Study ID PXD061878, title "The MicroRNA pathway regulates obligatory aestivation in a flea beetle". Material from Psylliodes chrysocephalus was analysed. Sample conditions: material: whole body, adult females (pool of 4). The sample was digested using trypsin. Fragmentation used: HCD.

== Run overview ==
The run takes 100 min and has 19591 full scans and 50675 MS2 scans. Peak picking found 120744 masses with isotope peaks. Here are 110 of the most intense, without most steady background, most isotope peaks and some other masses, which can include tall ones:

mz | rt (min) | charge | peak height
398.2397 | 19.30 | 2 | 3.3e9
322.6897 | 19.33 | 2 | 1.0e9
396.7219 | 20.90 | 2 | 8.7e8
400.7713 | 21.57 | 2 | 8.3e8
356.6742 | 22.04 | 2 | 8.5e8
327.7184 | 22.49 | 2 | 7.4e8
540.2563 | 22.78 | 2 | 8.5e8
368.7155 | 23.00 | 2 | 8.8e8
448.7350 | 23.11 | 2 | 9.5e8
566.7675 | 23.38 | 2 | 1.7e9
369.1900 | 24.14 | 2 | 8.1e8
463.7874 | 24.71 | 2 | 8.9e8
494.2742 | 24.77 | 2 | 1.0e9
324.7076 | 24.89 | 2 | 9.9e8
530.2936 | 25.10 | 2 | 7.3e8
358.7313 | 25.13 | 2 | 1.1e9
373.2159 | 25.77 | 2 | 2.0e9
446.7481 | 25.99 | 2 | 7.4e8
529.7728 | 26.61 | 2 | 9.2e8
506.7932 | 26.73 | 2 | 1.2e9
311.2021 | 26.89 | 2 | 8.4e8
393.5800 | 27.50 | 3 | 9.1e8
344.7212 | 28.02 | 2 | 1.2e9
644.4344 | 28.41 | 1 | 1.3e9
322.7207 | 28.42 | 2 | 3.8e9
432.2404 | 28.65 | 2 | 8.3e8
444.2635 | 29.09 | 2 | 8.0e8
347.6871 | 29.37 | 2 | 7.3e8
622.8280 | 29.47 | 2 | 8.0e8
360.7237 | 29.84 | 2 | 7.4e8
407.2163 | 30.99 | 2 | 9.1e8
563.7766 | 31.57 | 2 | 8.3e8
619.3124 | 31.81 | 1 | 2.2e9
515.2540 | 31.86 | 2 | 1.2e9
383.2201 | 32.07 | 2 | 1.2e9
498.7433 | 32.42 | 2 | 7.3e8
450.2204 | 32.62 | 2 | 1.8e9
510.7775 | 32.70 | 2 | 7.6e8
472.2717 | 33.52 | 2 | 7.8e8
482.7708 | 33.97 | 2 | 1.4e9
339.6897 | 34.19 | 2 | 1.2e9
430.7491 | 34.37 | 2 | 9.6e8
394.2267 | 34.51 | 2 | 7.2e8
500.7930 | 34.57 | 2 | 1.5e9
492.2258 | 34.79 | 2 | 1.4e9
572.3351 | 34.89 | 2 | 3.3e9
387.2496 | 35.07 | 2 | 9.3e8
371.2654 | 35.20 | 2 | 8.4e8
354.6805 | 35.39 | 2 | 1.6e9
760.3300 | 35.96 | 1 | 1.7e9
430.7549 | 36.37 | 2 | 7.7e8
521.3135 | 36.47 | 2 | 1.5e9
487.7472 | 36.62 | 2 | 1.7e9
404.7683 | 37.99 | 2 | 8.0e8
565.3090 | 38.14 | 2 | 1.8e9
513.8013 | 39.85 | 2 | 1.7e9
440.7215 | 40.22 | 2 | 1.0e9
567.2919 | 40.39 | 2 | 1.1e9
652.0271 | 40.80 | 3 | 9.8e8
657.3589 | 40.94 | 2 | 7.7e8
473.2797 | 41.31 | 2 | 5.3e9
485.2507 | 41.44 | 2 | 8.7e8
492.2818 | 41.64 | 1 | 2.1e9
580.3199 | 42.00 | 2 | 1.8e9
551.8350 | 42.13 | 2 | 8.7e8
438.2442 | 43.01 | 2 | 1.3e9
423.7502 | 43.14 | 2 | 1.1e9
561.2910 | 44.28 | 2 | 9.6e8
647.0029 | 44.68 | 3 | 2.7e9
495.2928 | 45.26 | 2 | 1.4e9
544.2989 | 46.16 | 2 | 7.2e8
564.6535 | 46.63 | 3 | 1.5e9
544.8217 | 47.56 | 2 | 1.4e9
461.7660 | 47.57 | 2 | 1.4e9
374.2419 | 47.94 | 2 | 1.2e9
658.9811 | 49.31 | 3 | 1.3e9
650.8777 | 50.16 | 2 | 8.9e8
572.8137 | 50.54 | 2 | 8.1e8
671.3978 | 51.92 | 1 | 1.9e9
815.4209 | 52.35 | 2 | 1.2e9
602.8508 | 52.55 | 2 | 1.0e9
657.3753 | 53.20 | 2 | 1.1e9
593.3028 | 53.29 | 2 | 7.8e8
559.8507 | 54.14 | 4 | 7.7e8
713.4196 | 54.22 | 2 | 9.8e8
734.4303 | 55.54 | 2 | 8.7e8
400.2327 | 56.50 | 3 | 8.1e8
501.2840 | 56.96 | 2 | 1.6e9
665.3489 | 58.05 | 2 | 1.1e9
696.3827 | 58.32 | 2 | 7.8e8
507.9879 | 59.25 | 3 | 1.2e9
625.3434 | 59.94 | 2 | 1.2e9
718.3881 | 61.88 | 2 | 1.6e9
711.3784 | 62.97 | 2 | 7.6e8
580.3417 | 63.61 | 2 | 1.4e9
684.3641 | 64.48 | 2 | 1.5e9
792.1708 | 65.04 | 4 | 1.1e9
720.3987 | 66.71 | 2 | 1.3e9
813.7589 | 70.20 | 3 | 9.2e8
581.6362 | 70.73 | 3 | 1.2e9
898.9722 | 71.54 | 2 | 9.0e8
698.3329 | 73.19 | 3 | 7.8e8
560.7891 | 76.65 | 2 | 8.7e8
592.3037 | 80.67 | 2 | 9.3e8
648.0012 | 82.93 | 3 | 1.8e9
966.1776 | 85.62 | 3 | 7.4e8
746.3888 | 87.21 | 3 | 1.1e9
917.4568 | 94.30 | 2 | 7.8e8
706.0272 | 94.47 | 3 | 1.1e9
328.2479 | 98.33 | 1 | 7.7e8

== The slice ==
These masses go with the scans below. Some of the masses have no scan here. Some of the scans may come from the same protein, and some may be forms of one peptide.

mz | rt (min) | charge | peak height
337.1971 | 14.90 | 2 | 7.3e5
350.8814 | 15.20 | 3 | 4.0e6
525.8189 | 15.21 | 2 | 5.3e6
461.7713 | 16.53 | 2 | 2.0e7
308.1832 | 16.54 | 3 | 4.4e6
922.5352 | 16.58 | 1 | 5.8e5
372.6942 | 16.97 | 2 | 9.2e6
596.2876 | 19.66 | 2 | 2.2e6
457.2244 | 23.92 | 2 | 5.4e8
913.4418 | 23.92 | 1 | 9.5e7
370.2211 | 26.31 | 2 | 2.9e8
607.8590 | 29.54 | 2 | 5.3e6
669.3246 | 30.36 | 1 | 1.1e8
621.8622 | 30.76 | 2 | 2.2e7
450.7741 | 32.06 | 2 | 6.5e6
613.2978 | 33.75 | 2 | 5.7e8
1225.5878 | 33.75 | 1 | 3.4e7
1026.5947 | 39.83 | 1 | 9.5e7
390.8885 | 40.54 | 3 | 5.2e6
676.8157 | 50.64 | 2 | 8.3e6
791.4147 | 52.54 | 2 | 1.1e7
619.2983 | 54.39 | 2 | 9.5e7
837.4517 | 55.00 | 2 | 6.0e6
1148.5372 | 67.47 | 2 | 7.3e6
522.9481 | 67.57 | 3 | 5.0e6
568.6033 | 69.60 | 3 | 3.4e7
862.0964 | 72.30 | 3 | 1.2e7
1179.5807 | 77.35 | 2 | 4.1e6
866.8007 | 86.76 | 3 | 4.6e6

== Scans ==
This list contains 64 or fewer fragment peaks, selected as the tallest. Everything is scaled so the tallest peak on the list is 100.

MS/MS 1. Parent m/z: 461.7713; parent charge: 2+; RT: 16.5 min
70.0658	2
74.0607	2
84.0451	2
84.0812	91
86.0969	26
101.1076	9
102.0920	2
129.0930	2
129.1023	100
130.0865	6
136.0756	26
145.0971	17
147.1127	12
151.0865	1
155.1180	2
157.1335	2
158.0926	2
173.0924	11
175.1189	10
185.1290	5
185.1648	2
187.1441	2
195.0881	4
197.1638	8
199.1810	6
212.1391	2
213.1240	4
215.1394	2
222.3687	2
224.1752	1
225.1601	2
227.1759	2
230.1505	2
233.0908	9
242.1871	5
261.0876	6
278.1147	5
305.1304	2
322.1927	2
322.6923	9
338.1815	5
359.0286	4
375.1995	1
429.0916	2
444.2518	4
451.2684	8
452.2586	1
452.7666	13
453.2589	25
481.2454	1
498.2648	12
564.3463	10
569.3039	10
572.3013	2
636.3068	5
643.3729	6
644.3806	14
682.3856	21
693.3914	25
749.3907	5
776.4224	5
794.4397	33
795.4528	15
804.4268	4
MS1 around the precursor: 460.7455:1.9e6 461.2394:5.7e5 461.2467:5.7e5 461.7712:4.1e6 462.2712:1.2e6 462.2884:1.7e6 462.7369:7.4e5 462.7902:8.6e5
Candidates, best first:
- KTEIIYR, near certain, 99%
Protein: ADP/ATP translocase (PSYICH_LOCUS1589, A0A9P0G7R3)
Peak assignments: 74.0607 is immonium T, 84.0451 is immonium E-H2O, 84.0812 is immonium K-NH3, 86.0969 is immonium L/I, 101.1076 is a1, 136.0756 is immonium Y, 158.0926 is y1-NH3, 175.1189 is y1, 212.1391 is b2-H2O, 213.1240 is b2-NH3, 230.1505 is b2, 338.1815 is y2, 451.2684 is y3, 452.7666 is p-H2O++, 453.2589 is p-NH3++, 564.3463 is y4, 693.3914 is y5, 776.4224 is y6-H2O, 794.4397 is y6

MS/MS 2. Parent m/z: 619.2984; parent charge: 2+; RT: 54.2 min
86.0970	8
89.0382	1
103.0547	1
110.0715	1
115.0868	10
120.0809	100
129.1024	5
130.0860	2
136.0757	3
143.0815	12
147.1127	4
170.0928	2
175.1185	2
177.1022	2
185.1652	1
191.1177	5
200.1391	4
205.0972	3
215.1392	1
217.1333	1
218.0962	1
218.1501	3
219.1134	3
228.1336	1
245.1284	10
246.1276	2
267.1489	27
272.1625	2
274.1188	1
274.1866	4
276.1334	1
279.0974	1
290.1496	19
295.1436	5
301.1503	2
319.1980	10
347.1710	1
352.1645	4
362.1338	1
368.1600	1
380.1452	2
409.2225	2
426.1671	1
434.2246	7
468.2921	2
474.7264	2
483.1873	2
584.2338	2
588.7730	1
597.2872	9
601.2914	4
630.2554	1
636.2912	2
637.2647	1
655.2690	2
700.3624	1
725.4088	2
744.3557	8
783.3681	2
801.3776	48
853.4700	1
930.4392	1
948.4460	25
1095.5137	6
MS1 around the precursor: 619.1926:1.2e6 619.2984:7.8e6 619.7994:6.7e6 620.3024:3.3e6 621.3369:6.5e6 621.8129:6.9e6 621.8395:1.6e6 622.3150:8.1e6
Candidates, best first:
- AAFFGFYDTAK, near certain, 99%
Protein: ADP/ATP translocase (PSYICH_LOCUS1589, A0A9P0G7R3)
Peak assignments: 115.0868 is a2, 120.0809 is immonium F, 129.1024 is y1-H2O, 130.0860 is y1-NH3, 136.0757 is immonium Y, 143.0815 is b2, 147.1127 is y1, 177.1022 is internal-FG-CO, 191.1177 is internal-AF-CO, 200.1391 is y2-H2O, 205.0972 is internal-FG, 218.1501 is y2, 219.1134 is internal-AF, 267.1489 is internal-FF-CO, 279.0974 is internal-YD, 290.1496 is b3, 295.1436 is internal-FF, 319.1980 is y3, 352.1645 is internal-FFG, 362.1338 is internal-YDT-H2O, 368.1600 is internal-GFY, 380.1452 is internal-YDT, 426.1671 is internal-FYD, 434.2246 is y4, 474.7264 is y8++, 483.1873 is internal-GFYD, 597.2872 is y5, 744.3557 is y6, 783.3681 is y7-H2O, 801.3776 is y7, 930.4392 is y8-H2O, 948.4460 is y8, 1095.5137 is y9

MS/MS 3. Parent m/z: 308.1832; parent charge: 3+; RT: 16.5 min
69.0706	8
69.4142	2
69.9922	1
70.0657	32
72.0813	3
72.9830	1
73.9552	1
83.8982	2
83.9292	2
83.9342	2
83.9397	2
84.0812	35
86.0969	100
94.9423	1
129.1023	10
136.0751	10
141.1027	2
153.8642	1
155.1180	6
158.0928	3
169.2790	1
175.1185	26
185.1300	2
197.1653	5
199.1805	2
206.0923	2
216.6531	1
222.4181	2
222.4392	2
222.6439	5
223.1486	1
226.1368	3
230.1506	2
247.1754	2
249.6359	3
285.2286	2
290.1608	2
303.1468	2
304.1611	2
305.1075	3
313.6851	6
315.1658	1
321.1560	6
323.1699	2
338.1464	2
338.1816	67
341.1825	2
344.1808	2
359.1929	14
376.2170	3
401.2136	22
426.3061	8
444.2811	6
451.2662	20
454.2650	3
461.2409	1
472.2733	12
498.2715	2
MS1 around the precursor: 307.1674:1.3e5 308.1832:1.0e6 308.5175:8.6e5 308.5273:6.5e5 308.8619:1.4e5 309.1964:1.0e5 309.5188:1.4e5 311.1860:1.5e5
Same neutral mass as scan 1, in a different charge state and at about the same time. Recurring here: that scan's b2, y1, y2 and y3.
Candidates, best first:
- KTEIIYR, near certain, 98%
Protein: ADP/ATP translocase (PSYICH_LOCUS1589, A0A9P0G7R3)
Peak assignments: 84.0812 is immonium K-NH3, 86.0969 is immonium L/I, 136.0751 is immonium Y, 158.0928 is y1-NH3, 175.1185 is y1, 226.1368 is y3++, 230.1506 is b2, 321.1560 is y2-NH3, 338.1816 is y2, 341.1825 is b3-H2O, 344.1808 is internal-TEI, 359.1929 is b3, 444.2811 is a4, 451.2662 is y3, 454.2650 is b4-H2O, 472.2733 is b4

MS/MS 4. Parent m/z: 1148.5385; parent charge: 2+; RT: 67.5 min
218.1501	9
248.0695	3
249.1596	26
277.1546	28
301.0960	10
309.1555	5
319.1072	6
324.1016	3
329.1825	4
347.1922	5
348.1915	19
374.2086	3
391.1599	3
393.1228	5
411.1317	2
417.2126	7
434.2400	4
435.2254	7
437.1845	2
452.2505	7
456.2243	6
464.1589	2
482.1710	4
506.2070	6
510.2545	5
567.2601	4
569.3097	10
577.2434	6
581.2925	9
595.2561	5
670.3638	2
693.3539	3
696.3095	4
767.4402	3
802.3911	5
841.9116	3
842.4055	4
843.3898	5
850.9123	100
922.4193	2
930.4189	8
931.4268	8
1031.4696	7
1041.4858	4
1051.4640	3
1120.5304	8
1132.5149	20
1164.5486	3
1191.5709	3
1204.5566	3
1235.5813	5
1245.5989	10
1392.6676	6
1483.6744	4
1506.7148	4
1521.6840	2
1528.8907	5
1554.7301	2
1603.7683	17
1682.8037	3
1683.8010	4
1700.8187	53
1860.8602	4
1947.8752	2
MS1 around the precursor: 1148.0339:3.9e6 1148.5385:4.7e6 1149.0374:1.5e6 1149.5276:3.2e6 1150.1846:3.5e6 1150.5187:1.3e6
Candidates, best first:
- YIASC[Carbamidomethyl]PPNFITTSFDAYEAK isolated at M+1, near certain, 99%
Protein: NAD(P)-binding domain-containing protein (PSYICH_LOCUS11810, A0A9P0D575)
Peak assignments: 218.1501 is y2, 248.0695 is internal-SC[Carbamidomethyl], 249.1596 is a2, 277.1546 is b2, 301.0960 is internal-ASC[Carbamidomethyl]-H2O, 309.1555 is internal-PPN, 319.1072 is internal-ASC[Carbamidomethyl], 329.1825 is y3-H2O, 347.1922 is y3, 348.1915 is b3, 417.2126 is b4-H2O, 435.2254 is b4, 456.2243 is internal-PPNF, 510.2545 is y4, 567.2601 is a5, 569.3097 is internal-PPNFI, 577.2434 is b5-H2O, 581.2925 is y5, 595.2561 is b5, 802.3911 is y14++, 841.9116 is y15-H2O++, 842.4055 is y15-NH3++, 843.3898 is y7, 850.9123 is y15++, 922.4193 is y16-NH3++, 930.4189 is y8, 931.4268 is y8 isotope, 1031.4696 is y9, 1132.5149 is y10, 1245.5989 is y11, 1392.6676 is y12, 1506.7148 is y13, 1603.7683 is y14, 1682.8037 is y15-H2O, 1683.8010 is y15-NH3, 1700.8187 is y15, 1860.8602 is y16, 1947.8752 is y17

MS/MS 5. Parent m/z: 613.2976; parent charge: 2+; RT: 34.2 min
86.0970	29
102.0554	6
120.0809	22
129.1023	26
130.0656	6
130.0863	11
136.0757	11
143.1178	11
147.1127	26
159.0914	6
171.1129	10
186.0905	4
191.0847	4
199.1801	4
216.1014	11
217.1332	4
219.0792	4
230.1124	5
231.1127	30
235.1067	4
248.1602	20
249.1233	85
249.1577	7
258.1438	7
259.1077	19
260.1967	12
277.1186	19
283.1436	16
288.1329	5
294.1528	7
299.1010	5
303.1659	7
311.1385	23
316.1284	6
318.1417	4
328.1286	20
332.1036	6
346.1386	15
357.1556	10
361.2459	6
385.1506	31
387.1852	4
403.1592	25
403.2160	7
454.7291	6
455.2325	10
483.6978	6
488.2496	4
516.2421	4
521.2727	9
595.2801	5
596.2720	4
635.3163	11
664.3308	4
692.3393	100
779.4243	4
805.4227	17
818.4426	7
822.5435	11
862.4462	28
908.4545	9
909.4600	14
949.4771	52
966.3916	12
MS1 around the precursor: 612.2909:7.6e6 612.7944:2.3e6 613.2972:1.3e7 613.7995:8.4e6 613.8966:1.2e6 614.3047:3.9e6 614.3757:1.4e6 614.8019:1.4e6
Candidates, best first:
- EFSGLGNC[Carbamidomethyl]LTK, near certain, 99%
Protein: ADP/ATP translocase (PSYICH_LOCUS1589, A0A9P0G7R3)
Peak assignments: 86.0970 is immonium L/I, 102.0554 is a1, 120.0809 is immonium F, 129.1023 is y1-H2O, 130.0863 is y1-NH3, 143.1178 is internal-GL-CO, 147.1127 is y1, 171.1129 is internal-GL, 235.1067 is internal-FS, 248.1602 is y2, 249.1233 is a2, 258.1438 is internal-SGL, 259.1077 is b2-H2O, 277.1186 is b2, 332.1036 is internal-GNC[Carbamidomethyl], 346.1386 is b3-H2O, 361.2459 is y3, 403.1592 is b4-H2O, 403.2160 is y7++, 516.2421 is b5-H2O, 521.2727 is y4, 635.3163 is y5, 692.3393 is y6, 805.4227 is y7, 862.4462 is y8, 949.4771 is y9

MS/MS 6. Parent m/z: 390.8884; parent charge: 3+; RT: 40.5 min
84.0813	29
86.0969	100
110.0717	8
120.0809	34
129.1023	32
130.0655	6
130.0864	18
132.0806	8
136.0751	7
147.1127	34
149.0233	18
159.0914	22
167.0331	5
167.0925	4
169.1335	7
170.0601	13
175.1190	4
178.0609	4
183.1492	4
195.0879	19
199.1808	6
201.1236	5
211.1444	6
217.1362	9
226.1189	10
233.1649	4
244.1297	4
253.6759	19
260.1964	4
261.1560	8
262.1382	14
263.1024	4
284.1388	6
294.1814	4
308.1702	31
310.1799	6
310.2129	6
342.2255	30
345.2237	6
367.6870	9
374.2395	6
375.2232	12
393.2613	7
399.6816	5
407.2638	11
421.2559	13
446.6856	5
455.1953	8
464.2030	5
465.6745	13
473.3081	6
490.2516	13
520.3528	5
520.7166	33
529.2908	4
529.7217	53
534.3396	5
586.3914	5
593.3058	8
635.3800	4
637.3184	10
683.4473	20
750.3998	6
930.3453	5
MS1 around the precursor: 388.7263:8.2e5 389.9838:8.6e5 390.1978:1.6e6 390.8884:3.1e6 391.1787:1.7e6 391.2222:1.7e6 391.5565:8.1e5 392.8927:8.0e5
Candidates, best first:
- LGHIIFDLDK, near certain, 99%
Protein: Small ribosomal subunit protein uS2m (PSYICH_LOCUS9292, A0A9P0D1H3)
Peak assignments: 84.0813 is immonium K-NH3, 86.0969 is immonium L/I, 110.0717 is immonium H, 120.0809 is immonium F, 129.1023 is y1-H2O, 130.0864 is y1-NH3, 147.1127 is y1, 244.1297 is y2-H2O, 262.1382 is y2, 308.1702 is b3, 375.2232 is y3, 393.2613 is a4, 421.2559 is b4, 490.2516 is y4, 529.2908 is y9++, 534.3396 is b5, 637.3184 is y5, 750.3998 is y6

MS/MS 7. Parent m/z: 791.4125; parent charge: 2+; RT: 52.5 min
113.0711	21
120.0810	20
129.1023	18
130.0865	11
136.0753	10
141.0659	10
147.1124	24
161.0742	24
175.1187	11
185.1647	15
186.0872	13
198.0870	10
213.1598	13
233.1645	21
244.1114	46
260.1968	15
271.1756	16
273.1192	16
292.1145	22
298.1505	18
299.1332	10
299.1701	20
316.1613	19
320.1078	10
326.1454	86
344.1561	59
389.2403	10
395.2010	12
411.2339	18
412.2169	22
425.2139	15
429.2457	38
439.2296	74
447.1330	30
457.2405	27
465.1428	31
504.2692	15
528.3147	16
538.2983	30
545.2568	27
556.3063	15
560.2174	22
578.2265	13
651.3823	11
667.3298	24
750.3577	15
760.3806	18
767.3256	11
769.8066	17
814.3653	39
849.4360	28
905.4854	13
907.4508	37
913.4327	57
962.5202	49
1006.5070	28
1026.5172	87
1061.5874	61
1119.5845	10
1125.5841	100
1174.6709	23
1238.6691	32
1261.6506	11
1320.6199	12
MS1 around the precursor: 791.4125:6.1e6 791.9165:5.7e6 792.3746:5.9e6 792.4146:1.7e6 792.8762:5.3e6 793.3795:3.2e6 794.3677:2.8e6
Candidates, best first:
- GTGGAIVLVM[Oxidation]YDEIK, near certain, 99%
Protein: ADP/ATP translocase (PSYICH_LOCUS1589, A0A9P0G7R3)
Peak assignments: 129.1023 is y1-H2O, 130.0865 is y1-NH3, 136.0753 is immonium Y, 141.0659 is b2-H2O, 147.1124 is y1, 185.1647 is internal-IV-CO, 186.0872 is internal-GGA, 198.0870 is b3-H2O, 213.1598 is internal-IV, 260.1968 is y2, 273.1192 is b4, 299.1701 is internal-GGAI, 316.1613 is a5, 326.1454 is b5-H2O, 344.1561 is b5, 389.2403 is y3, 429.2457 is a6, 439.2296 is b6-H2O, 457.2405 is b6, 504.2692 is y4, 528.3147 is a7, 538.2983 is b7-H2O, 556.3063 is b7, 651.3823 is b8-H2O, 667.3298 is y5, 814.3653 is y6, 849.4360 is y7-CH4SO, 913.4327 is y7, 962.5202 is y8-CH4SO, 1026.5172 is y8, 1061.5874 is y9-CH4SO, 1125.5841 is y9, 1174.6709 is y10-CH4SO, 1238.6691 is y10

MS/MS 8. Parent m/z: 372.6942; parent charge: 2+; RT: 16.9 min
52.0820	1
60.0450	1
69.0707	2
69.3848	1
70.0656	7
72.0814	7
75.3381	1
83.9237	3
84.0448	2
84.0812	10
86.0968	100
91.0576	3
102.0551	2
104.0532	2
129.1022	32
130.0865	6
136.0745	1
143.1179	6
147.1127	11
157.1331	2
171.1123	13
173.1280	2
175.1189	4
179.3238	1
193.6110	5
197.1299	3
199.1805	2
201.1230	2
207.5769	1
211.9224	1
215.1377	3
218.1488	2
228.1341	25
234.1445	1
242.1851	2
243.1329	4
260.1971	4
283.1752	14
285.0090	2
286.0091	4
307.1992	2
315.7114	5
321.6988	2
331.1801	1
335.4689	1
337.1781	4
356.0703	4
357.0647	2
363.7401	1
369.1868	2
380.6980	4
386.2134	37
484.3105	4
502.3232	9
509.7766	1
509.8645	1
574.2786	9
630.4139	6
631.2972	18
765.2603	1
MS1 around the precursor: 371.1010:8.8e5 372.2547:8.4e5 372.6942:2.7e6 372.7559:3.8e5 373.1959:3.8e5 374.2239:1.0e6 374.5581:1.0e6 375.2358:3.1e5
Candidates, best first:
- IGGMPGGR, likely, 70%
- anything else, long shot, 30%
Protein: NAD(P)-binding domain-containing protein (PSYICH_LOCUS11810, A0A9P0D575), if the peptide is right
Peak assignments: 70.0656 is immonium P, 86.0968 is immonium L/I, 104.0532 is immonium M, 143.1179 is a2, 171.1123 is b2, 175.1189 is y1, 193.6110 is y4++, 228.1341 is b3, 369.1868 is y4-NH3, 386.2134 is y4, 574.2786 is y6, 631.2972 is y7

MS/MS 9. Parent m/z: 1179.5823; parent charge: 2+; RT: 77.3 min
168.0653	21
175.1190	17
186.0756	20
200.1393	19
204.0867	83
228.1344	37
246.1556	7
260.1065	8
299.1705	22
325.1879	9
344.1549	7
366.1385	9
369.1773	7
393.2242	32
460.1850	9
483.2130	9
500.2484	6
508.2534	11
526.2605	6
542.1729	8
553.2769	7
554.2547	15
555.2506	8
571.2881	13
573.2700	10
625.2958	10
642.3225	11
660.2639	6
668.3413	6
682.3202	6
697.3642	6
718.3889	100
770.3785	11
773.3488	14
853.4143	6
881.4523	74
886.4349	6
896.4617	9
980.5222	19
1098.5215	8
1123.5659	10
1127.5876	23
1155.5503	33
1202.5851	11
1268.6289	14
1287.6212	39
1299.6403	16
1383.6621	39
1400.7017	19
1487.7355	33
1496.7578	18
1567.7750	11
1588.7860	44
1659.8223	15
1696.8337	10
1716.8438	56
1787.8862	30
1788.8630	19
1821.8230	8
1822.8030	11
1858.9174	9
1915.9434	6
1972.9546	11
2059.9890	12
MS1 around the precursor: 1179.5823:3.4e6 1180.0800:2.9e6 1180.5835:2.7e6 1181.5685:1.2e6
Candidates, best first:
- NLASGGAAGATSLC[Carbamidomethyl]FVYPLDFAR, near certain, 99%
Protein: ADP/ATP translocase (PSYICH_LOCUS1589, A0A9P0G7R3)
Peak assignments: 175.1190 is y1, 200.1393 is a2, 228.1344 is b2, 246.1556 is y2, 299.1705 is b3, 369.1773 is b4-NH3, 393.2242 is y3, 500.2484 is b6, 508.2534 is y4, 553.2769 is b7-H2O, 554.2547 is b7-NH3, 571.2881 is b7, 625.2958 is b8-NH3, 642.3225 is b8, 682.3202 is b9-NH3, 718.3889 is y6, 770.3785 is b10, 853.4143 is b11-H2O, 881.4523 is y7, 980.5222 is y8, 1127.5876 is y9, 1287.6212 is y10, 1400.7017 is y11, 1487.7355 is y12, 1588.7860 is y13, 1659.8223 is y14, 1716.8438 is y15, 1787.8862 is y16, 1858.9174 is y17, 1915.9434 is y18, 1972.9546 is y19, 2059.9890 is y20

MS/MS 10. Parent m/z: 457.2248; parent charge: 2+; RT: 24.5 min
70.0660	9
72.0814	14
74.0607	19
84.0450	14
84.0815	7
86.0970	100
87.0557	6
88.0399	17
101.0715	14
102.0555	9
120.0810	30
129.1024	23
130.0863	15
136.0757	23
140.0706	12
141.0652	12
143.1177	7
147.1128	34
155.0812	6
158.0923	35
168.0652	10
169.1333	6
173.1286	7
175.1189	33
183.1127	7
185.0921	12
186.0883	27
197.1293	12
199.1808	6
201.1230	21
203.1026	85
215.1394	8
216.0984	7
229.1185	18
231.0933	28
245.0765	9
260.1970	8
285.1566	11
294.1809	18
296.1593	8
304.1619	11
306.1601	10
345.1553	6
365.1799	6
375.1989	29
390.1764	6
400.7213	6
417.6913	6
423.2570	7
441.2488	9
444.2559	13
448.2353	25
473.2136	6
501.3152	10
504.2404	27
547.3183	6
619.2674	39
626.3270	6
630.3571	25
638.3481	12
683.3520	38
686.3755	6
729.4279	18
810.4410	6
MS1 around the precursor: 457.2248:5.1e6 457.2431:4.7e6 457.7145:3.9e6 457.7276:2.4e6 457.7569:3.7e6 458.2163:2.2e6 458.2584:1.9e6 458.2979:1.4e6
Candidates, best first:
- TEGGGAFFK, near certain, 99%
Protein: ADP/ATP translocase (PSYICH_LOCUS1589, A0A9P0G7R3)
Peak assignments: 74.0607 is a1, 84.0450 is immonium E-H2O, 84.0815 is immonium K-NH3, 102.0555 is immonium E, 120.0810 is immonium F, 129.1024 is y1-H2O, 130.0863 is y1-NH3, 147.1128 is y1, 186.0883 is internal-GGA, 203.1026 is a2, 231.0933 is b2, 285.1566 is y5++, 294.1809 is y2, 441.2488 is y3, 626.3270 is y6, 683.3520 is y7

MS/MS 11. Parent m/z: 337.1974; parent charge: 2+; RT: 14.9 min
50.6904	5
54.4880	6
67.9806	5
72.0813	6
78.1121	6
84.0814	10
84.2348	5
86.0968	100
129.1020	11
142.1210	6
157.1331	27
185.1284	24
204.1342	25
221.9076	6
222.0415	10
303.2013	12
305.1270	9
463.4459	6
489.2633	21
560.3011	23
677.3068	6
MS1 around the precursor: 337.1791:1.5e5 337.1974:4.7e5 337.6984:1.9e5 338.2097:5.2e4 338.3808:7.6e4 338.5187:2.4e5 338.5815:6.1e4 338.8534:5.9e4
Candidates, best first:
- LAADVGK, likely, 75%
- anything else, long shot, 25%
Protein: ADP/ATP translocase (PSYICH_LOCUS1589, A0A9P0G7R3), if the peptide is right
Peak assignments: 72.0813 is immonium V, 84.0814 is immonium K-NH3, 86.0968 is immonium L/I, 129.1020 is y1-H2O, 157.1331 is a2, 185.1284 is b2, 204.1342 is y2, 303.2013 is y3, 489.2633 is y5, 560.3011 is y6

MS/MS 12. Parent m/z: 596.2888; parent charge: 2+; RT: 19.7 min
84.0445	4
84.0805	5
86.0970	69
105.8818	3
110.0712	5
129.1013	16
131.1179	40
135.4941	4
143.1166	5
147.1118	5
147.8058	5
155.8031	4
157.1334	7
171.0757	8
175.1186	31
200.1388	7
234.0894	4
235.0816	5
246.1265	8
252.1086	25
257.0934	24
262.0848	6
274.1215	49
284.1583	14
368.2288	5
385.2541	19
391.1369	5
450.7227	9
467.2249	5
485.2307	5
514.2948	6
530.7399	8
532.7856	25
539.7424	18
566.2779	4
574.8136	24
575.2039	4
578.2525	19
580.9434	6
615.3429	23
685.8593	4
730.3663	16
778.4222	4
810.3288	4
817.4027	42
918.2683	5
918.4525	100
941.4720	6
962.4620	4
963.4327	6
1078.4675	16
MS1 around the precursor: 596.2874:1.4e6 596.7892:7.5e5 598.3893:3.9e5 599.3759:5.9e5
Candidates, best first:
- IC[Carbamidomethyl]TSDTEPIR, near certain, 99%
Protein: Uncharacterized protein (PSYICH_LOCUS7904, A0A9P0GEW8)
Peak assignments: 84.0445 is immonium E-H2O, 86.0970 is immonium L/I, 175.1186 is y1, 234.0894 is internal-C[Carbamidomethyl]T-CO, 246.1265 is a2, 262.0848 is internal-C[Carbamidomethyl]T, 274.1215 is b2, 368.2288 is y3-NH3, 385.2541 is y3, 450.7227 is y8-H2O++, 514.2948 is y4, 530.7399 is y9-H2O++, 539.7424 is y9++, 615.3429 is y5, 730.3663 is y6, 817.4027 is y7, 918.4525 is y8, 1078.4675 is y9

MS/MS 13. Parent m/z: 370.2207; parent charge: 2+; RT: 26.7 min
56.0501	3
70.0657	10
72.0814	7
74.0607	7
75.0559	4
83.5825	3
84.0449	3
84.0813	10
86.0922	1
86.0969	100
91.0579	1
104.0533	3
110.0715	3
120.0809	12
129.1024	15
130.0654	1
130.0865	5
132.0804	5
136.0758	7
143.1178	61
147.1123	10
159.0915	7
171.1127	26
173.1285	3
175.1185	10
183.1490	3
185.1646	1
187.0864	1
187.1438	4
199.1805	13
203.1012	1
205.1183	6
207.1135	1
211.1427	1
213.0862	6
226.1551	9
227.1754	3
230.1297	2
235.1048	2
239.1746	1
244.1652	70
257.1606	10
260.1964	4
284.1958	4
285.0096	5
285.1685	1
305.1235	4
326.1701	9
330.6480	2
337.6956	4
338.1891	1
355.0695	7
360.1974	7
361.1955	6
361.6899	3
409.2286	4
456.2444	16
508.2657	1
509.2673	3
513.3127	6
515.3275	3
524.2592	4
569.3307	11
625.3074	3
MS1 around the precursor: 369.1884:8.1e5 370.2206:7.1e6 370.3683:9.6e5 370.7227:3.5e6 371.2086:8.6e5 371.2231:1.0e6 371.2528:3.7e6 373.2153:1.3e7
Candidates, best first:
- GILPDPK, likely, 80%
- anything else, long shot, 20%
Protein: ADP/ATP translocase (PSYICH_LOCUS1589, A0A9P0G7R3), if the peptide is right
Peak assignments: 70.0657 is immonium P, 84.0813 is immonium K-NH3, 86.0969 is immonium L/I, 129.1024 is y1-H2O, 130.0865 is y1-NH3, 143.1178 is a2, 147.1123 is y1, 171.1127 is b2, 183.1490 is internal-LP-CO, 199.1805 is internal-IL-CO, 211.1427 is internal-LP, 213.0862 is internal-PD, 226.1551 is y2-H2O, 227.1754 is internal-IL, 244.1652 is y2, 284.1958 is b3, 285.1685 is y5++, 326.1701 is internal-LPD, 456.2444 is y4, 569.3307 is y5

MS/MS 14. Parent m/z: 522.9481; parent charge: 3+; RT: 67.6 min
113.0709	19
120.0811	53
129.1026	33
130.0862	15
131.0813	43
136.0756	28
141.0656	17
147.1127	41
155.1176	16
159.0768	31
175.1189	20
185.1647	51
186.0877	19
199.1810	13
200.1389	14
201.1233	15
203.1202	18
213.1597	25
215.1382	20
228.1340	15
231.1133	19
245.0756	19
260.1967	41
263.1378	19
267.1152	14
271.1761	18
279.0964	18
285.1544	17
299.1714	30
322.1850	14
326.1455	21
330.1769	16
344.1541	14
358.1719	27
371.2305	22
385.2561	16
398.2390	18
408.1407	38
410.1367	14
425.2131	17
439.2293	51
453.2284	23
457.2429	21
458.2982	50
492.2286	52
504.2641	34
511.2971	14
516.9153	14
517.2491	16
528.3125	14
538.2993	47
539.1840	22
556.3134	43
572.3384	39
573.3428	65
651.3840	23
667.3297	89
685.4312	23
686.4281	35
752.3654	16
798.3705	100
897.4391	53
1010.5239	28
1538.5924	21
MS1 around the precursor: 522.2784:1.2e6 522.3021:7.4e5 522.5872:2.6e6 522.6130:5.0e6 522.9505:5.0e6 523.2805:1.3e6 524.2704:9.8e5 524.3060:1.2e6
Candidates, best first:
- GTGGAIVLVMYDEIK isolated at M+1, near certain, 99%
Protein: ADP/ATP translocase (PSYICH_LOCUS1589, A0A9P0G7R3)
Peak assignments: 129.1026 is y1-H2O, 130.0862 is y1-NH3, 131.0813 is a2, 136.0756 is immonium Y, 141.0656 is b2-H2O, 147.1127 is y1, 159.0768 is b2, 185.1647 is internal-IV-CO, 186.0877 is internal-GGA, 213.1597 is internal-IV, 245.0756 is internal-DE, 260.1967 is y2, 279.0964 is internal-YD, 299.1714 is internal-GGAI, 326.1455 is b5-H2O, 344.1541 is b5, 371.2305 is y3-H2O, 408.1407 is internal-YDE, 410.1367 is internal-MYD, 439.2293 is b6-H2O, 457.2429 is b6, 504.2641 is y4, 528.3125 is a7, 538.2993 is b7-H2O, 539.1840 is internal-MYDE, 556.3134 is b7, 651.3840 is b8-H2O, 667.3297 is y5, 798.3705 is y6, 897.4391 is y7, 1010.5239 is y8

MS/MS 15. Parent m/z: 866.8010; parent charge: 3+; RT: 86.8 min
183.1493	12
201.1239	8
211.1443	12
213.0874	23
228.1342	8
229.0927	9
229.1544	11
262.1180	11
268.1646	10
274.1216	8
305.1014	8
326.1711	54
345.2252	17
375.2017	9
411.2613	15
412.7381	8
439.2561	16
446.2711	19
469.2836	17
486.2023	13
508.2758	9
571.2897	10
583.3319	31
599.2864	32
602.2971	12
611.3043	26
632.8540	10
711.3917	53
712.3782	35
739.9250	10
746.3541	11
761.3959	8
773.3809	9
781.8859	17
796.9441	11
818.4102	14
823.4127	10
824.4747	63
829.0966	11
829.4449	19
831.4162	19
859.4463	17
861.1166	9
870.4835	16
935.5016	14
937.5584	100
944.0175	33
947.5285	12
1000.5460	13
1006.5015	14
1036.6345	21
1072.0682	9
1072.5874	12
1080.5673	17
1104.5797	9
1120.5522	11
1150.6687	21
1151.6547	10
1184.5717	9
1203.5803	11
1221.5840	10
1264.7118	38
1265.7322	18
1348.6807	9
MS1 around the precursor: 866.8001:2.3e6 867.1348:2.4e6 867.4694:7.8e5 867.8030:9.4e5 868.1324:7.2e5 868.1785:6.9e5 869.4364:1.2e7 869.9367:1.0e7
Candidates, best first:
- LPDLC[Carbamidomethyl]IFFNTLNNVLIQHTAVR, very likely, 85%
- PLDLC[Carbamidomethyl]IFFNTLNNVLIQHTAVR, long shot, 10%
Two adjacent residues could be the other way round.
Protein: Small ribosomal subunit protein uS2m (PSYICH_LOCUS9292, A0A9P0D1H3)
Peak assignments, assuming the first: 183.1493 is a2, 211.1443 is b2, 213.0874 is internal-PD, 228.1342 is internal-LN, 229.0927 is internal-NN, 262.1180 is internal-FN, 274.1216 is internal-LC[Carbamidomethyl], 326.1711 is b3, 345.2252 is y3, 411.2613 is a4, 412.7381 is y7++, 439.2561 is b4, 446.2711 is y4, 469.2836 is y8++, 486.2023 is internal-PDLC[Carbamidomethyl], 571.2897 is a5, 583.3319 is y5, 599.2864 is b5, 632.8540 is y11++, 711.3917 is y6, 712.3782 is b6, 739.9250 is y13++, 746.3541 is internal-PDLC[Carbamidomethyl]IF, 796.9441 is y14++, 824.4747 is y7, 859.4463 is b7, 861.1166 is p-NH3+++, 870.4835 is y15++, 935.5016 is y16-NH3++, 937.5584 is y8, 944.0175 is y16++, 1006.5015 is b8, 1036.6345 is y9, 1072.0682 is y18-NH3++, 1080.5673 is y18++, 1120.5522 is b9, 1150.6687 is y10, 1203.5803 is b10-H2O, 1264.7118 is y11

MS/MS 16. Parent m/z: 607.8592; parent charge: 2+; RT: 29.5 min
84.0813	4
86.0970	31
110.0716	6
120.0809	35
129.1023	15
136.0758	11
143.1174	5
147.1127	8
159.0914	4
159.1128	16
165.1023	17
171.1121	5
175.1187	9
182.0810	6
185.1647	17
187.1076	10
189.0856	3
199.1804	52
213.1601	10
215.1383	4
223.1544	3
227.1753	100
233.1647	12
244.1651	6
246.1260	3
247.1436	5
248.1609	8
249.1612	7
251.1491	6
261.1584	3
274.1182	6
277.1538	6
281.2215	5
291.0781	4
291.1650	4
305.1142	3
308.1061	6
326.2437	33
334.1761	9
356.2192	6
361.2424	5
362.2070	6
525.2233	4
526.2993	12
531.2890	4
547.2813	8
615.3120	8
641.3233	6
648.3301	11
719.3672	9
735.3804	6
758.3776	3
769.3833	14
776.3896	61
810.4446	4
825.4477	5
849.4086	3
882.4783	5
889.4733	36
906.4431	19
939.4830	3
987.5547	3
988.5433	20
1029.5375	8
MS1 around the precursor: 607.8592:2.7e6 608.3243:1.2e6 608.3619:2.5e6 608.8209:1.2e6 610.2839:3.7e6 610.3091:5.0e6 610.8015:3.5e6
Candidates, best first:
- ILVIGATGQAGSK, near certain, 99%
Protein: a variant or close relative of NAD(P)-binding domain-containing protein (PSYICH_LOCUS11810, A0A9P0D575)
Peak assignments: 84.0813 is immonium K-NH3, 86.0970 is immonium L/I, 129.1023 is y1-H2O, 143.1174 is internal-IG-CO, 147.1127 is y1, 171.1121 is internal-IG, 185.1647 is internal-LV-CO, 199.1804 is a2, 213.1601 is internal-LV, 227.1753 is b2, 291.1650 is y3, 326.2437 is b3, 362.2070 is y4, 547.2813 is y6, 648.3301 is y7, 719.3672 is y8, 758.3776 is y9-H2O, 776.3896 is y9, 889.4733 is y10, 988.5433 is y11
Likely co-fragmented peptide: SVFIQDPNAPK [z=2] - 187.1076 is b2, 244.1651 is y2, 334.1761 is b3, 526.2993 is y5, 641.3233 is y6, 769.3833 is y7, 1029.5375 is y9

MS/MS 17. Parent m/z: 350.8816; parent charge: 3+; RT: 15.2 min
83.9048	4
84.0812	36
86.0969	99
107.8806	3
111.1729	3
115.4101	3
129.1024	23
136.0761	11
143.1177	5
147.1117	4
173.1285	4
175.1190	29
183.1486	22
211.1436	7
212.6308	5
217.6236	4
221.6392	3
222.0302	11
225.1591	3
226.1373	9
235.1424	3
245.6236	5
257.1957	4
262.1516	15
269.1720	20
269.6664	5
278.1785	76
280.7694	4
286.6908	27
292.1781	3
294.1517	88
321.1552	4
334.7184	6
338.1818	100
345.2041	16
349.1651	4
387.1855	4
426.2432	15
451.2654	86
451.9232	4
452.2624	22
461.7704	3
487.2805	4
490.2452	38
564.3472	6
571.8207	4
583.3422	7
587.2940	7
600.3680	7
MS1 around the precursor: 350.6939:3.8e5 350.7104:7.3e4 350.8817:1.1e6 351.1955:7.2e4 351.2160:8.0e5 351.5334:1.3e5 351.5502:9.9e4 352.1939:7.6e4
Against scan 1, the neutral mass is about 128.09 Da heavier. Recurring here: scan 1's y1, y2, y3 and y4.
Candidates, best first:
- KKTEIIYR, near certain, 99%
Protein: ADP/ATP translocase (PSYICH_LOCUS1589, A0A9P0G7R3)
Peak assignments: 84.0812 is immonium K-NH3, 86.0969 is immonium L/I, 129.1024 is b2++, 136.0761 is immonium Y, 175.1190 is y1, 217.6236 is y3-NH3++, 226.1373 is y3++, 235.1424 is b4-H2O++, 257.1957 is b2, 292.1781 is b5-NH3++, 321.1552 is y2-NH3, 338.1818 is y2, 345.2041 is p-NH3+++, 451.2654 is y3, 461.7704 is y7++, 487.2805 is b4, 564.3472 is y4, 583.3422 is b5-NH3, 600.3680 is b5

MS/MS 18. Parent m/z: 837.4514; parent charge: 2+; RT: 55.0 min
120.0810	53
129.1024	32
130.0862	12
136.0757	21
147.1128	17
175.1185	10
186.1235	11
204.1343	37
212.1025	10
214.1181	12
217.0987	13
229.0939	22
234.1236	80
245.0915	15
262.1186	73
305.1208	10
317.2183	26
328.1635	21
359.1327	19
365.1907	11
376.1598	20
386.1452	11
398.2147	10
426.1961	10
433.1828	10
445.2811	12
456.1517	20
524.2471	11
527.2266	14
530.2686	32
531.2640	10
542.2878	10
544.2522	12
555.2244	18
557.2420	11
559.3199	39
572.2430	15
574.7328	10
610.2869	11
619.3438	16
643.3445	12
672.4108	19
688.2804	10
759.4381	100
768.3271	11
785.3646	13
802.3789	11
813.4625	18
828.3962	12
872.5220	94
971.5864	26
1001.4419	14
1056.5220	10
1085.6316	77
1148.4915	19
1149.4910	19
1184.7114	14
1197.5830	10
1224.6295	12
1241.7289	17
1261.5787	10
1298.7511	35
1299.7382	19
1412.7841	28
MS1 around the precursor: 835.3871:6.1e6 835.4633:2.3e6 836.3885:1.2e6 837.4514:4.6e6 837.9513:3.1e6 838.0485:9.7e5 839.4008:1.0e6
Candidates, best first:
- NFNGGVNVISLNQLGK, near certain, 99%
Protein: NAD(P)-binding domain-containing protein (PSYICH_LOCUS11810, A0A9P0D575)
Peak assignments: 120.0810 is immonium F, 129.1024 is y1-H2O, 130.0862 is y1-NH3, 147.1128 is y1, 186.1235 is y2-H2O, 204.1343 is y2, 214.1181 is internal-VN, 229.0939 is internal-NGG, 234.1236 is a2, 245.0915 is b2-NH3, 262.1186 is b2, 317.2183 is y3, 328.1635 is internal-NGGV, 359.1327 is b3-NH3, 376.1598 is b3, 433.1828 is b4, 445.2811 is y4, 542.2878 is y5-NH3, 559.3199 is y5, 572.2430 is b6-NH3, 672.4108 is y6, 759.4381 is y7, 785.3646 is b8-NH3, 802.3789 is b8, 872.5220 is y8, 971.5864 is y9, 1085.6316 is y10, 1184.7114 is y11, 1241.7289 is y12, 1298.7511 is y13, 1412.7841 is y14

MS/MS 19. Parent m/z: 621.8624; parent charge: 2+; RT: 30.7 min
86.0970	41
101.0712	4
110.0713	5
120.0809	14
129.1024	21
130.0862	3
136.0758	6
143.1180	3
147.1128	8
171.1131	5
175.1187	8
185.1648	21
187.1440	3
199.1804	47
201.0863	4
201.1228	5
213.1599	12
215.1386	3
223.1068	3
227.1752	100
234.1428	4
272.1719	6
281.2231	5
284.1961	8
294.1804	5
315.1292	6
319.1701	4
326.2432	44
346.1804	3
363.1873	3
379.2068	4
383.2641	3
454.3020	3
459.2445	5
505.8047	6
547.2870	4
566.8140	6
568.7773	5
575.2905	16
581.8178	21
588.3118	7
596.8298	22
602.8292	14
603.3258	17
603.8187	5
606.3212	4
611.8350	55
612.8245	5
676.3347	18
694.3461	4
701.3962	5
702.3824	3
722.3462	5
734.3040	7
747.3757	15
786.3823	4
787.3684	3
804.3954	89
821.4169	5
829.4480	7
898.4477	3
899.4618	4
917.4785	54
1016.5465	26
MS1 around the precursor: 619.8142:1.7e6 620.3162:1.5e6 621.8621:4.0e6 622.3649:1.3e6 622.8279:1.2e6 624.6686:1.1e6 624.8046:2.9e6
Candidates, best first:
- ILVIGATGQAGSR, near certain, 99%
Protein: NAD(P)-binding domain-containing protein (PSYICH_LOCUS11810, A0A9P0D575)
Peak assignments: 86.0970 is immonium L/I, 101.0712 is immonium Q, 143.1180 is internal-IG-CO, 171.1131 is internal-IG, 175.1187 is y1, 185.1648 is internal-LV-CO, 199.1804 is a2, 213.1599 is internal-LV, 227.1752 is b2, 319.1701 is y3, 326.2432 is b3, 383.2641 is internal-LVIG, 459.2445 is y10++, 575.2905 is y6, 676.3347 is y7, 747.3757 is y8, 786.3823 is y9-H2O, 787.3684 is y9-NH3, 804.3954 is y9, 899.4618 is y10-H2O, 917.4785 is y10, 1016.5465 is y11
Likely co-fragmented peptide: GGEAVQIEIGGGR [z=2] - 315.1292 is b4, 346.1804 is y4, 588.3118 is y6, 701.3962 is y7, 829.4480 is y8

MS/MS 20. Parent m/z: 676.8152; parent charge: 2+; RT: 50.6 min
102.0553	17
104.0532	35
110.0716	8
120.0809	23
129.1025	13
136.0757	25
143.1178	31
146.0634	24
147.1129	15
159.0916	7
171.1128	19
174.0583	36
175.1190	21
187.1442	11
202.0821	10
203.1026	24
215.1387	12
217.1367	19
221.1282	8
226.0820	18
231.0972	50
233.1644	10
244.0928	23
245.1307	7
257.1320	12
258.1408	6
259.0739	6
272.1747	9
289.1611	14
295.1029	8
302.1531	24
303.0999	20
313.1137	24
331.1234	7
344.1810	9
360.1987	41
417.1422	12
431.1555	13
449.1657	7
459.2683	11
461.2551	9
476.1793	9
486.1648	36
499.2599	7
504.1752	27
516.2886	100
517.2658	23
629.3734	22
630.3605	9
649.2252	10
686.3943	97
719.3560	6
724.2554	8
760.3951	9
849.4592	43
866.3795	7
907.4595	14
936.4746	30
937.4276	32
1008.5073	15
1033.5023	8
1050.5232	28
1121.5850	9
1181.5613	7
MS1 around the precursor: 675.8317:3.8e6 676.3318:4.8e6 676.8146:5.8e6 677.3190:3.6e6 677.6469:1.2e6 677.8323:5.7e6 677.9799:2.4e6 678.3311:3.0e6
Candidates, best first:
- [Acetyl]-MENSYGIGVANR, near certain, 99%
Protein: Hyaluronan/mRNA-binding protein domain-containing protein (PSYICH_LOCUS4431, A0A9P0CR68)
Peak assignments: 102.0553 is immonium E, 104.0532 is immonium M, 136.0757 is immonium Y, 143.1178 is internal-GI-CO, 146.0634 is a1, 171.1128 is internal-GI, 174.0583 is b1, 175.1190 is y1, 202.0821 is internal-NS, 226.0820 is internal-EN-H2O, 244.0928 is internal-EN, 289.1611 is y2, 303.0999 is b2, 313.1137 is internal-ENS-H2O, 331.1234 is internal-ENS, 360.1987 is y3, 417.1422 is b3, 459.2683 is y4, 476.1793 is a4, 486.1648 is b4-H2O, 499.2599 is y5-NH3, 504.1752 is b4, 516.2886 is y5, 629.3734 is y6, 649.2252 is b5-H2O, 686.3943 is y7, 724.2554 is b6, 849.4592 is y8, 1033.5023 is y10-NH3, 1050.5232 is y10

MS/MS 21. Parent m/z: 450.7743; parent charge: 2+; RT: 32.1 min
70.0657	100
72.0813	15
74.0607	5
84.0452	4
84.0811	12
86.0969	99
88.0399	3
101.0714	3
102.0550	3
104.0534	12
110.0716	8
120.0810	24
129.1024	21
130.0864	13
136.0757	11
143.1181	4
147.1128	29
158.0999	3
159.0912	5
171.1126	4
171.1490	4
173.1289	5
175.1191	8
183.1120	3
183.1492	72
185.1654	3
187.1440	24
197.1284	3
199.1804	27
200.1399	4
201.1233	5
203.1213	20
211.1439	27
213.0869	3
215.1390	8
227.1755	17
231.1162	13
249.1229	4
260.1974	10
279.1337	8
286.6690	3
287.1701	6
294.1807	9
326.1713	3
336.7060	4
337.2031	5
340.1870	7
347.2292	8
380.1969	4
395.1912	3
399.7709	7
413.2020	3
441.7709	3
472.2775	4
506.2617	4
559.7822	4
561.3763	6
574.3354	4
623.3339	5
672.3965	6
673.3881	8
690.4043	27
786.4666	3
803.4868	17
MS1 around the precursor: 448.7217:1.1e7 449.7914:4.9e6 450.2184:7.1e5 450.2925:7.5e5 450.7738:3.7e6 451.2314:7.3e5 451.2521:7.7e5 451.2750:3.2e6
Candidates, best first:
- PLETLSLK, near certain, 99%
Protein: Hyaluronan/mRNA-binding protein domain-containing protein (PSYICH_LOCUS4431, A0A9P0CR68)
Peak assignments: 70.0657 is immonium P, 74.0607 is immonium T, 84.0452 is immonium E-H2O, 84.0811 is immonium K-NH3, 86.0969 is immonium L/I, 102.0550 is immonium E, 129.1024 is y1-H2O, 130.0864 is y1-NH3, 147.1128 is y1, 173.1289 is internal-LS-CO, 183.1120 is internal-LS-H2O, 183.1492 is a2, 187.1440 is internal-TL-CO, 197.1284 is internal-TL-H2O, 201.1233 is internal-LS, 211.1439 is b2, 215.1390 is internal-TL, 260.1974 is y2, 340.1870 is b3, 347.2292 is y3, 441.7709 is p-H2O++, 672.3965 is y6-H2O, 690.4043 is y6, 786.4666 is y7-NH3, 803.4868 is y7

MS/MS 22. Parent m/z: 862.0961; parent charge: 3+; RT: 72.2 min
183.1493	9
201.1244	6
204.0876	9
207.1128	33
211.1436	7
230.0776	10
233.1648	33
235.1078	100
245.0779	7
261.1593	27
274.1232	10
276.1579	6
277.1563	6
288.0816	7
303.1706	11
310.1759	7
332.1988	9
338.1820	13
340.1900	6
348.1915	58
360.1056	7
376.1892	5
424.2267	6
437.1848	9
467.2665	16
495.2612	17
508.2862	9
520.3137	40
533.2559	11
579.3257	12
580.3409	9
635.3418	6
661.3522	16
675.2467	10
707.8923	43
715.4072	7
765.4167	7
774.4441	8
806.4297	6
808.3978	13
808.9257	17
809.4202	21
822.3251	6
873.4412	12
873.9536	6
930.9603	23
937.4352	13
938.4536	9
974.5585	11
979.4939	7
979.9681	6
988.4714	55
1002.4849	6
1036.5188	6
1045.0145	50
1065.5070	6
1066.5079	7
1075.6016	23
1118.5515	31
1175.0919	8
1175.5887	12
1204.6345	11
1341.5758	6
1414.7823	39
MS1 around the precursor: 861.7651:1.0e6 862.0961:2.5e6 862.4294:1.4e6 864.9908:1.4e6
Candidates, best first:
- YALFLDDESDPLETLSLKEQEK isolated at M+1, near certain, 99%
Protein: Hyaluronan/mRNA-binding protein domain-containing protein (PSYICH_LOCUS4431, A0A9P0CR68)
Peak assignments: 183.1493 is internal-PL-CO, 201.1244 is internal-LS, 207.1128 is a2, 211.1436 is internal-PL, 233.1648 is internal-LF-CO, 235.1078 is b2, 245.0779 is internal-DE, 261.1593 is internal-LF, 276.1579 is y2, 332.1988 is internal-ALF, 340.1900 is internal-PLE, 348.1915 is b3, 360.1056 is internal-DDE, 376.1892 is internal-FLD, 467.2665 is a4, 495.2612 is b4, 533.2559 is y4, 661.3522 is y5, 707.8923 is y12++, 765.4167 is y13++, 774.4441 is y6, 808.9257 is y14++, 809.4202 is y14++ isotope, 873.4412 is y15++, 930.9603 is y16++, 974.5585 is y8, 979.9681 is y17-NH3++, 988.4714 is y17++, 1045.0145 is y18++, 1075.6016 is y9, 1118.5515 is y19++, 1175.0919 is y20++, 1175.5887 is y20++ isotope, 1204.6345 is y10, 1414.7823 is y12

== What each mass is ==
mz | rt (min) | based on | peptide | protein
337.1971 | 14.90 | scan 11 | LAADVGK (uncertain) | ADP/ATP translocase (A0A9P0G7R3), if the peptide is right
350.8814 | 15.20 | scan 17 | KKTEIIYR | ADP/ATP translocase (A0A9P0G7R3)
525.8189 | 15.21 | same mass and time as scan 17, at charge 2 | KKTEIIYR | ADP/ATP translocase (A0A9P0G7R3)
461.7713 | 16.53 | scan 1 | KTEIIYR | ADP/ATP translocase (A0A9P0G7R3)
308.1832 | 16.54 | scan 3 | KTEIIYR | ADP/ATP translocase (A0A9P0G7R3)
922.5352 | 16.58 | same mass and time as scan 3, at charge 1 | KTEIIYR | ADP/ATP translocase (A0A9P0G7R3)
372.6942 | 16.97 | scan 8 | IGGMPGGR (uncertain) | NAD(P)-binding domain-containing protein (A0A9P0D575), if the peptide is right
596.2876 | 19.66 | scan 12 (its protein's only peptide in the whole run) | IC[Carbamidomethyl]TSDTEPIR | Uncharacterized protein (A0A9P0GEW8) (rests on one peptide)
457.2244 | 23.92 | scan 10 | TEGGGAFFK | ADP/ATP translocase (A0A9P0G7R3)
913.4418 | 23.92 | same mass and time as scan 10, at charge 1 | TEGGGAFFK | ADP/ATP translocase (A0A9P0G7R3)
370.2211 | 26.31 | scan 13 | GILPDPK (uncertain) | ADP/ATP translocase (A0A9P0G7R3), if the peptide is right
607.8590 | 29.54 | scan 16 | ILVIGATGQAGSK | a variant or close relative of NAD(P)-binding domain-containing protein (A0A9P0D575)
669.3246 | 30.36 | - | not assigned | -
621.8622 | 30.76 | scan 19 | ILVIGATGQAGSR | NAD(P)-binding domain-containing protein (A0A9P0D575)
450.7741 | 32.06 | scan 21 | PLETLSLK | Hyaluronan/mRNA-binding protein domain-containing protein (A0A9P0CR68)
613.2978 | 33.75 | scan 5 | EFSGLGNC[Carbamidomethyl]LTK | ADP/ATP translocase (A0A9P0G7R3)
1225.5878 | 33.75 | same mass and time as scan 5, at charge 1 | EFSGLGNC[Carbamidomethyl]LTK | ADP/ATP translocase (A0A9P0G7R3)
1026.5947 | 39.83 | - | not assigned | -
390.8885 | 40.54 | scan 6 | LGHIIFDLDK | Small ribosomal subunit protein uS2m (A0A9P0D1H3)
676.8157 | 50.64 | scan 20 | [Acetyl]-MENSYGIGVANR | Hyaluronan/mRNA-binding protein domain-containing protein (A0A9P0CR68)
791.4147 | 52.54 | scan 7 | GTGGAIVLVM[Oxidation]YDEIK | ADP/ATP translocase (A0A9P0G7R3)
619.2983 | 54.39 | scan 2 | AAFFGFYDTAK | ADP/ATP translocase (A0A9P0G7R3)
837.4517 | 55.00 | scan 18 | NFNGGVNVISLNQLGK | NAD(P)-binding domain-containing protein (A0A9P0D575)
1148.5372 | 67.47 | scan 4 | YIASC[Carbamidomethyl]PPNFITTSFDAYEAK isolated at M+1 | NAD(P)-binding domain-containing protein (A0A9P0D575)
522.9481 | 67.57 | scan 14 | GTGGAIVLVMYDEIK isolated at M+1 | ADP/ATP translocase (A0A9P0G7R3)
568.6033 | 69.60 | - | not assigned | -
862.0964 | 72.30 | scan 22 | YALFLDDESDPLETLSLKEQEK isolated at M+1 | Hyaluronan/mRNA-binding protein domain-containing protein (A0A9P0CR68)
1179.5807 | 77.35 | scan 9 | NLASGGAAGATSLC[Carbamidomethyl]FVYPLDFAR | ADP/ATP translocase (A0A9P0G7R3)
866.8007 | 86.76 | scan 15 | LPDLC[Carbamidomethyl]IFFNTLNNVLIQHTAVR | Small ribosomal subunit protein uS2m (A0A9P0D1H3)

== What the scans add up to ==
- Scans 1, 2, 3, 5, 7, 9, 10, 14 and 17: 7 peptides of ADP/ATP translocase (PSYICH_LOCUS1589, A0A9P0G7R3). These scans cover residues 117-139, 154-164, 190-200, 246-253, 265-273 and 282-296 of its 300 residues. Scans 11 and 13 may belong here too.
- Scans 4, 16, 18 and 19: 4 peptides of NAD(P)-binding domain-containing protein (PSYICH_LOCUS11810, A0A9P0D575) or of its close relatives. Scan 8 may belong here too.
- Scans 6 and 15: 2 peptides of Small ribosomal subunit protein uS2m (PSYICH_LOCUS9292, A0A9P0D1H3). These scans cover residues 85-94 and 163-184 of its 249 residues.
- Scans 20, 21 and 22: 3 peptides of Hyaluronan/mRNA-binding protein domain-containing protein (PSYICH_LOCUS4431, A0A9P0CR68). These scans cover residues 1-34 of its 463 residues.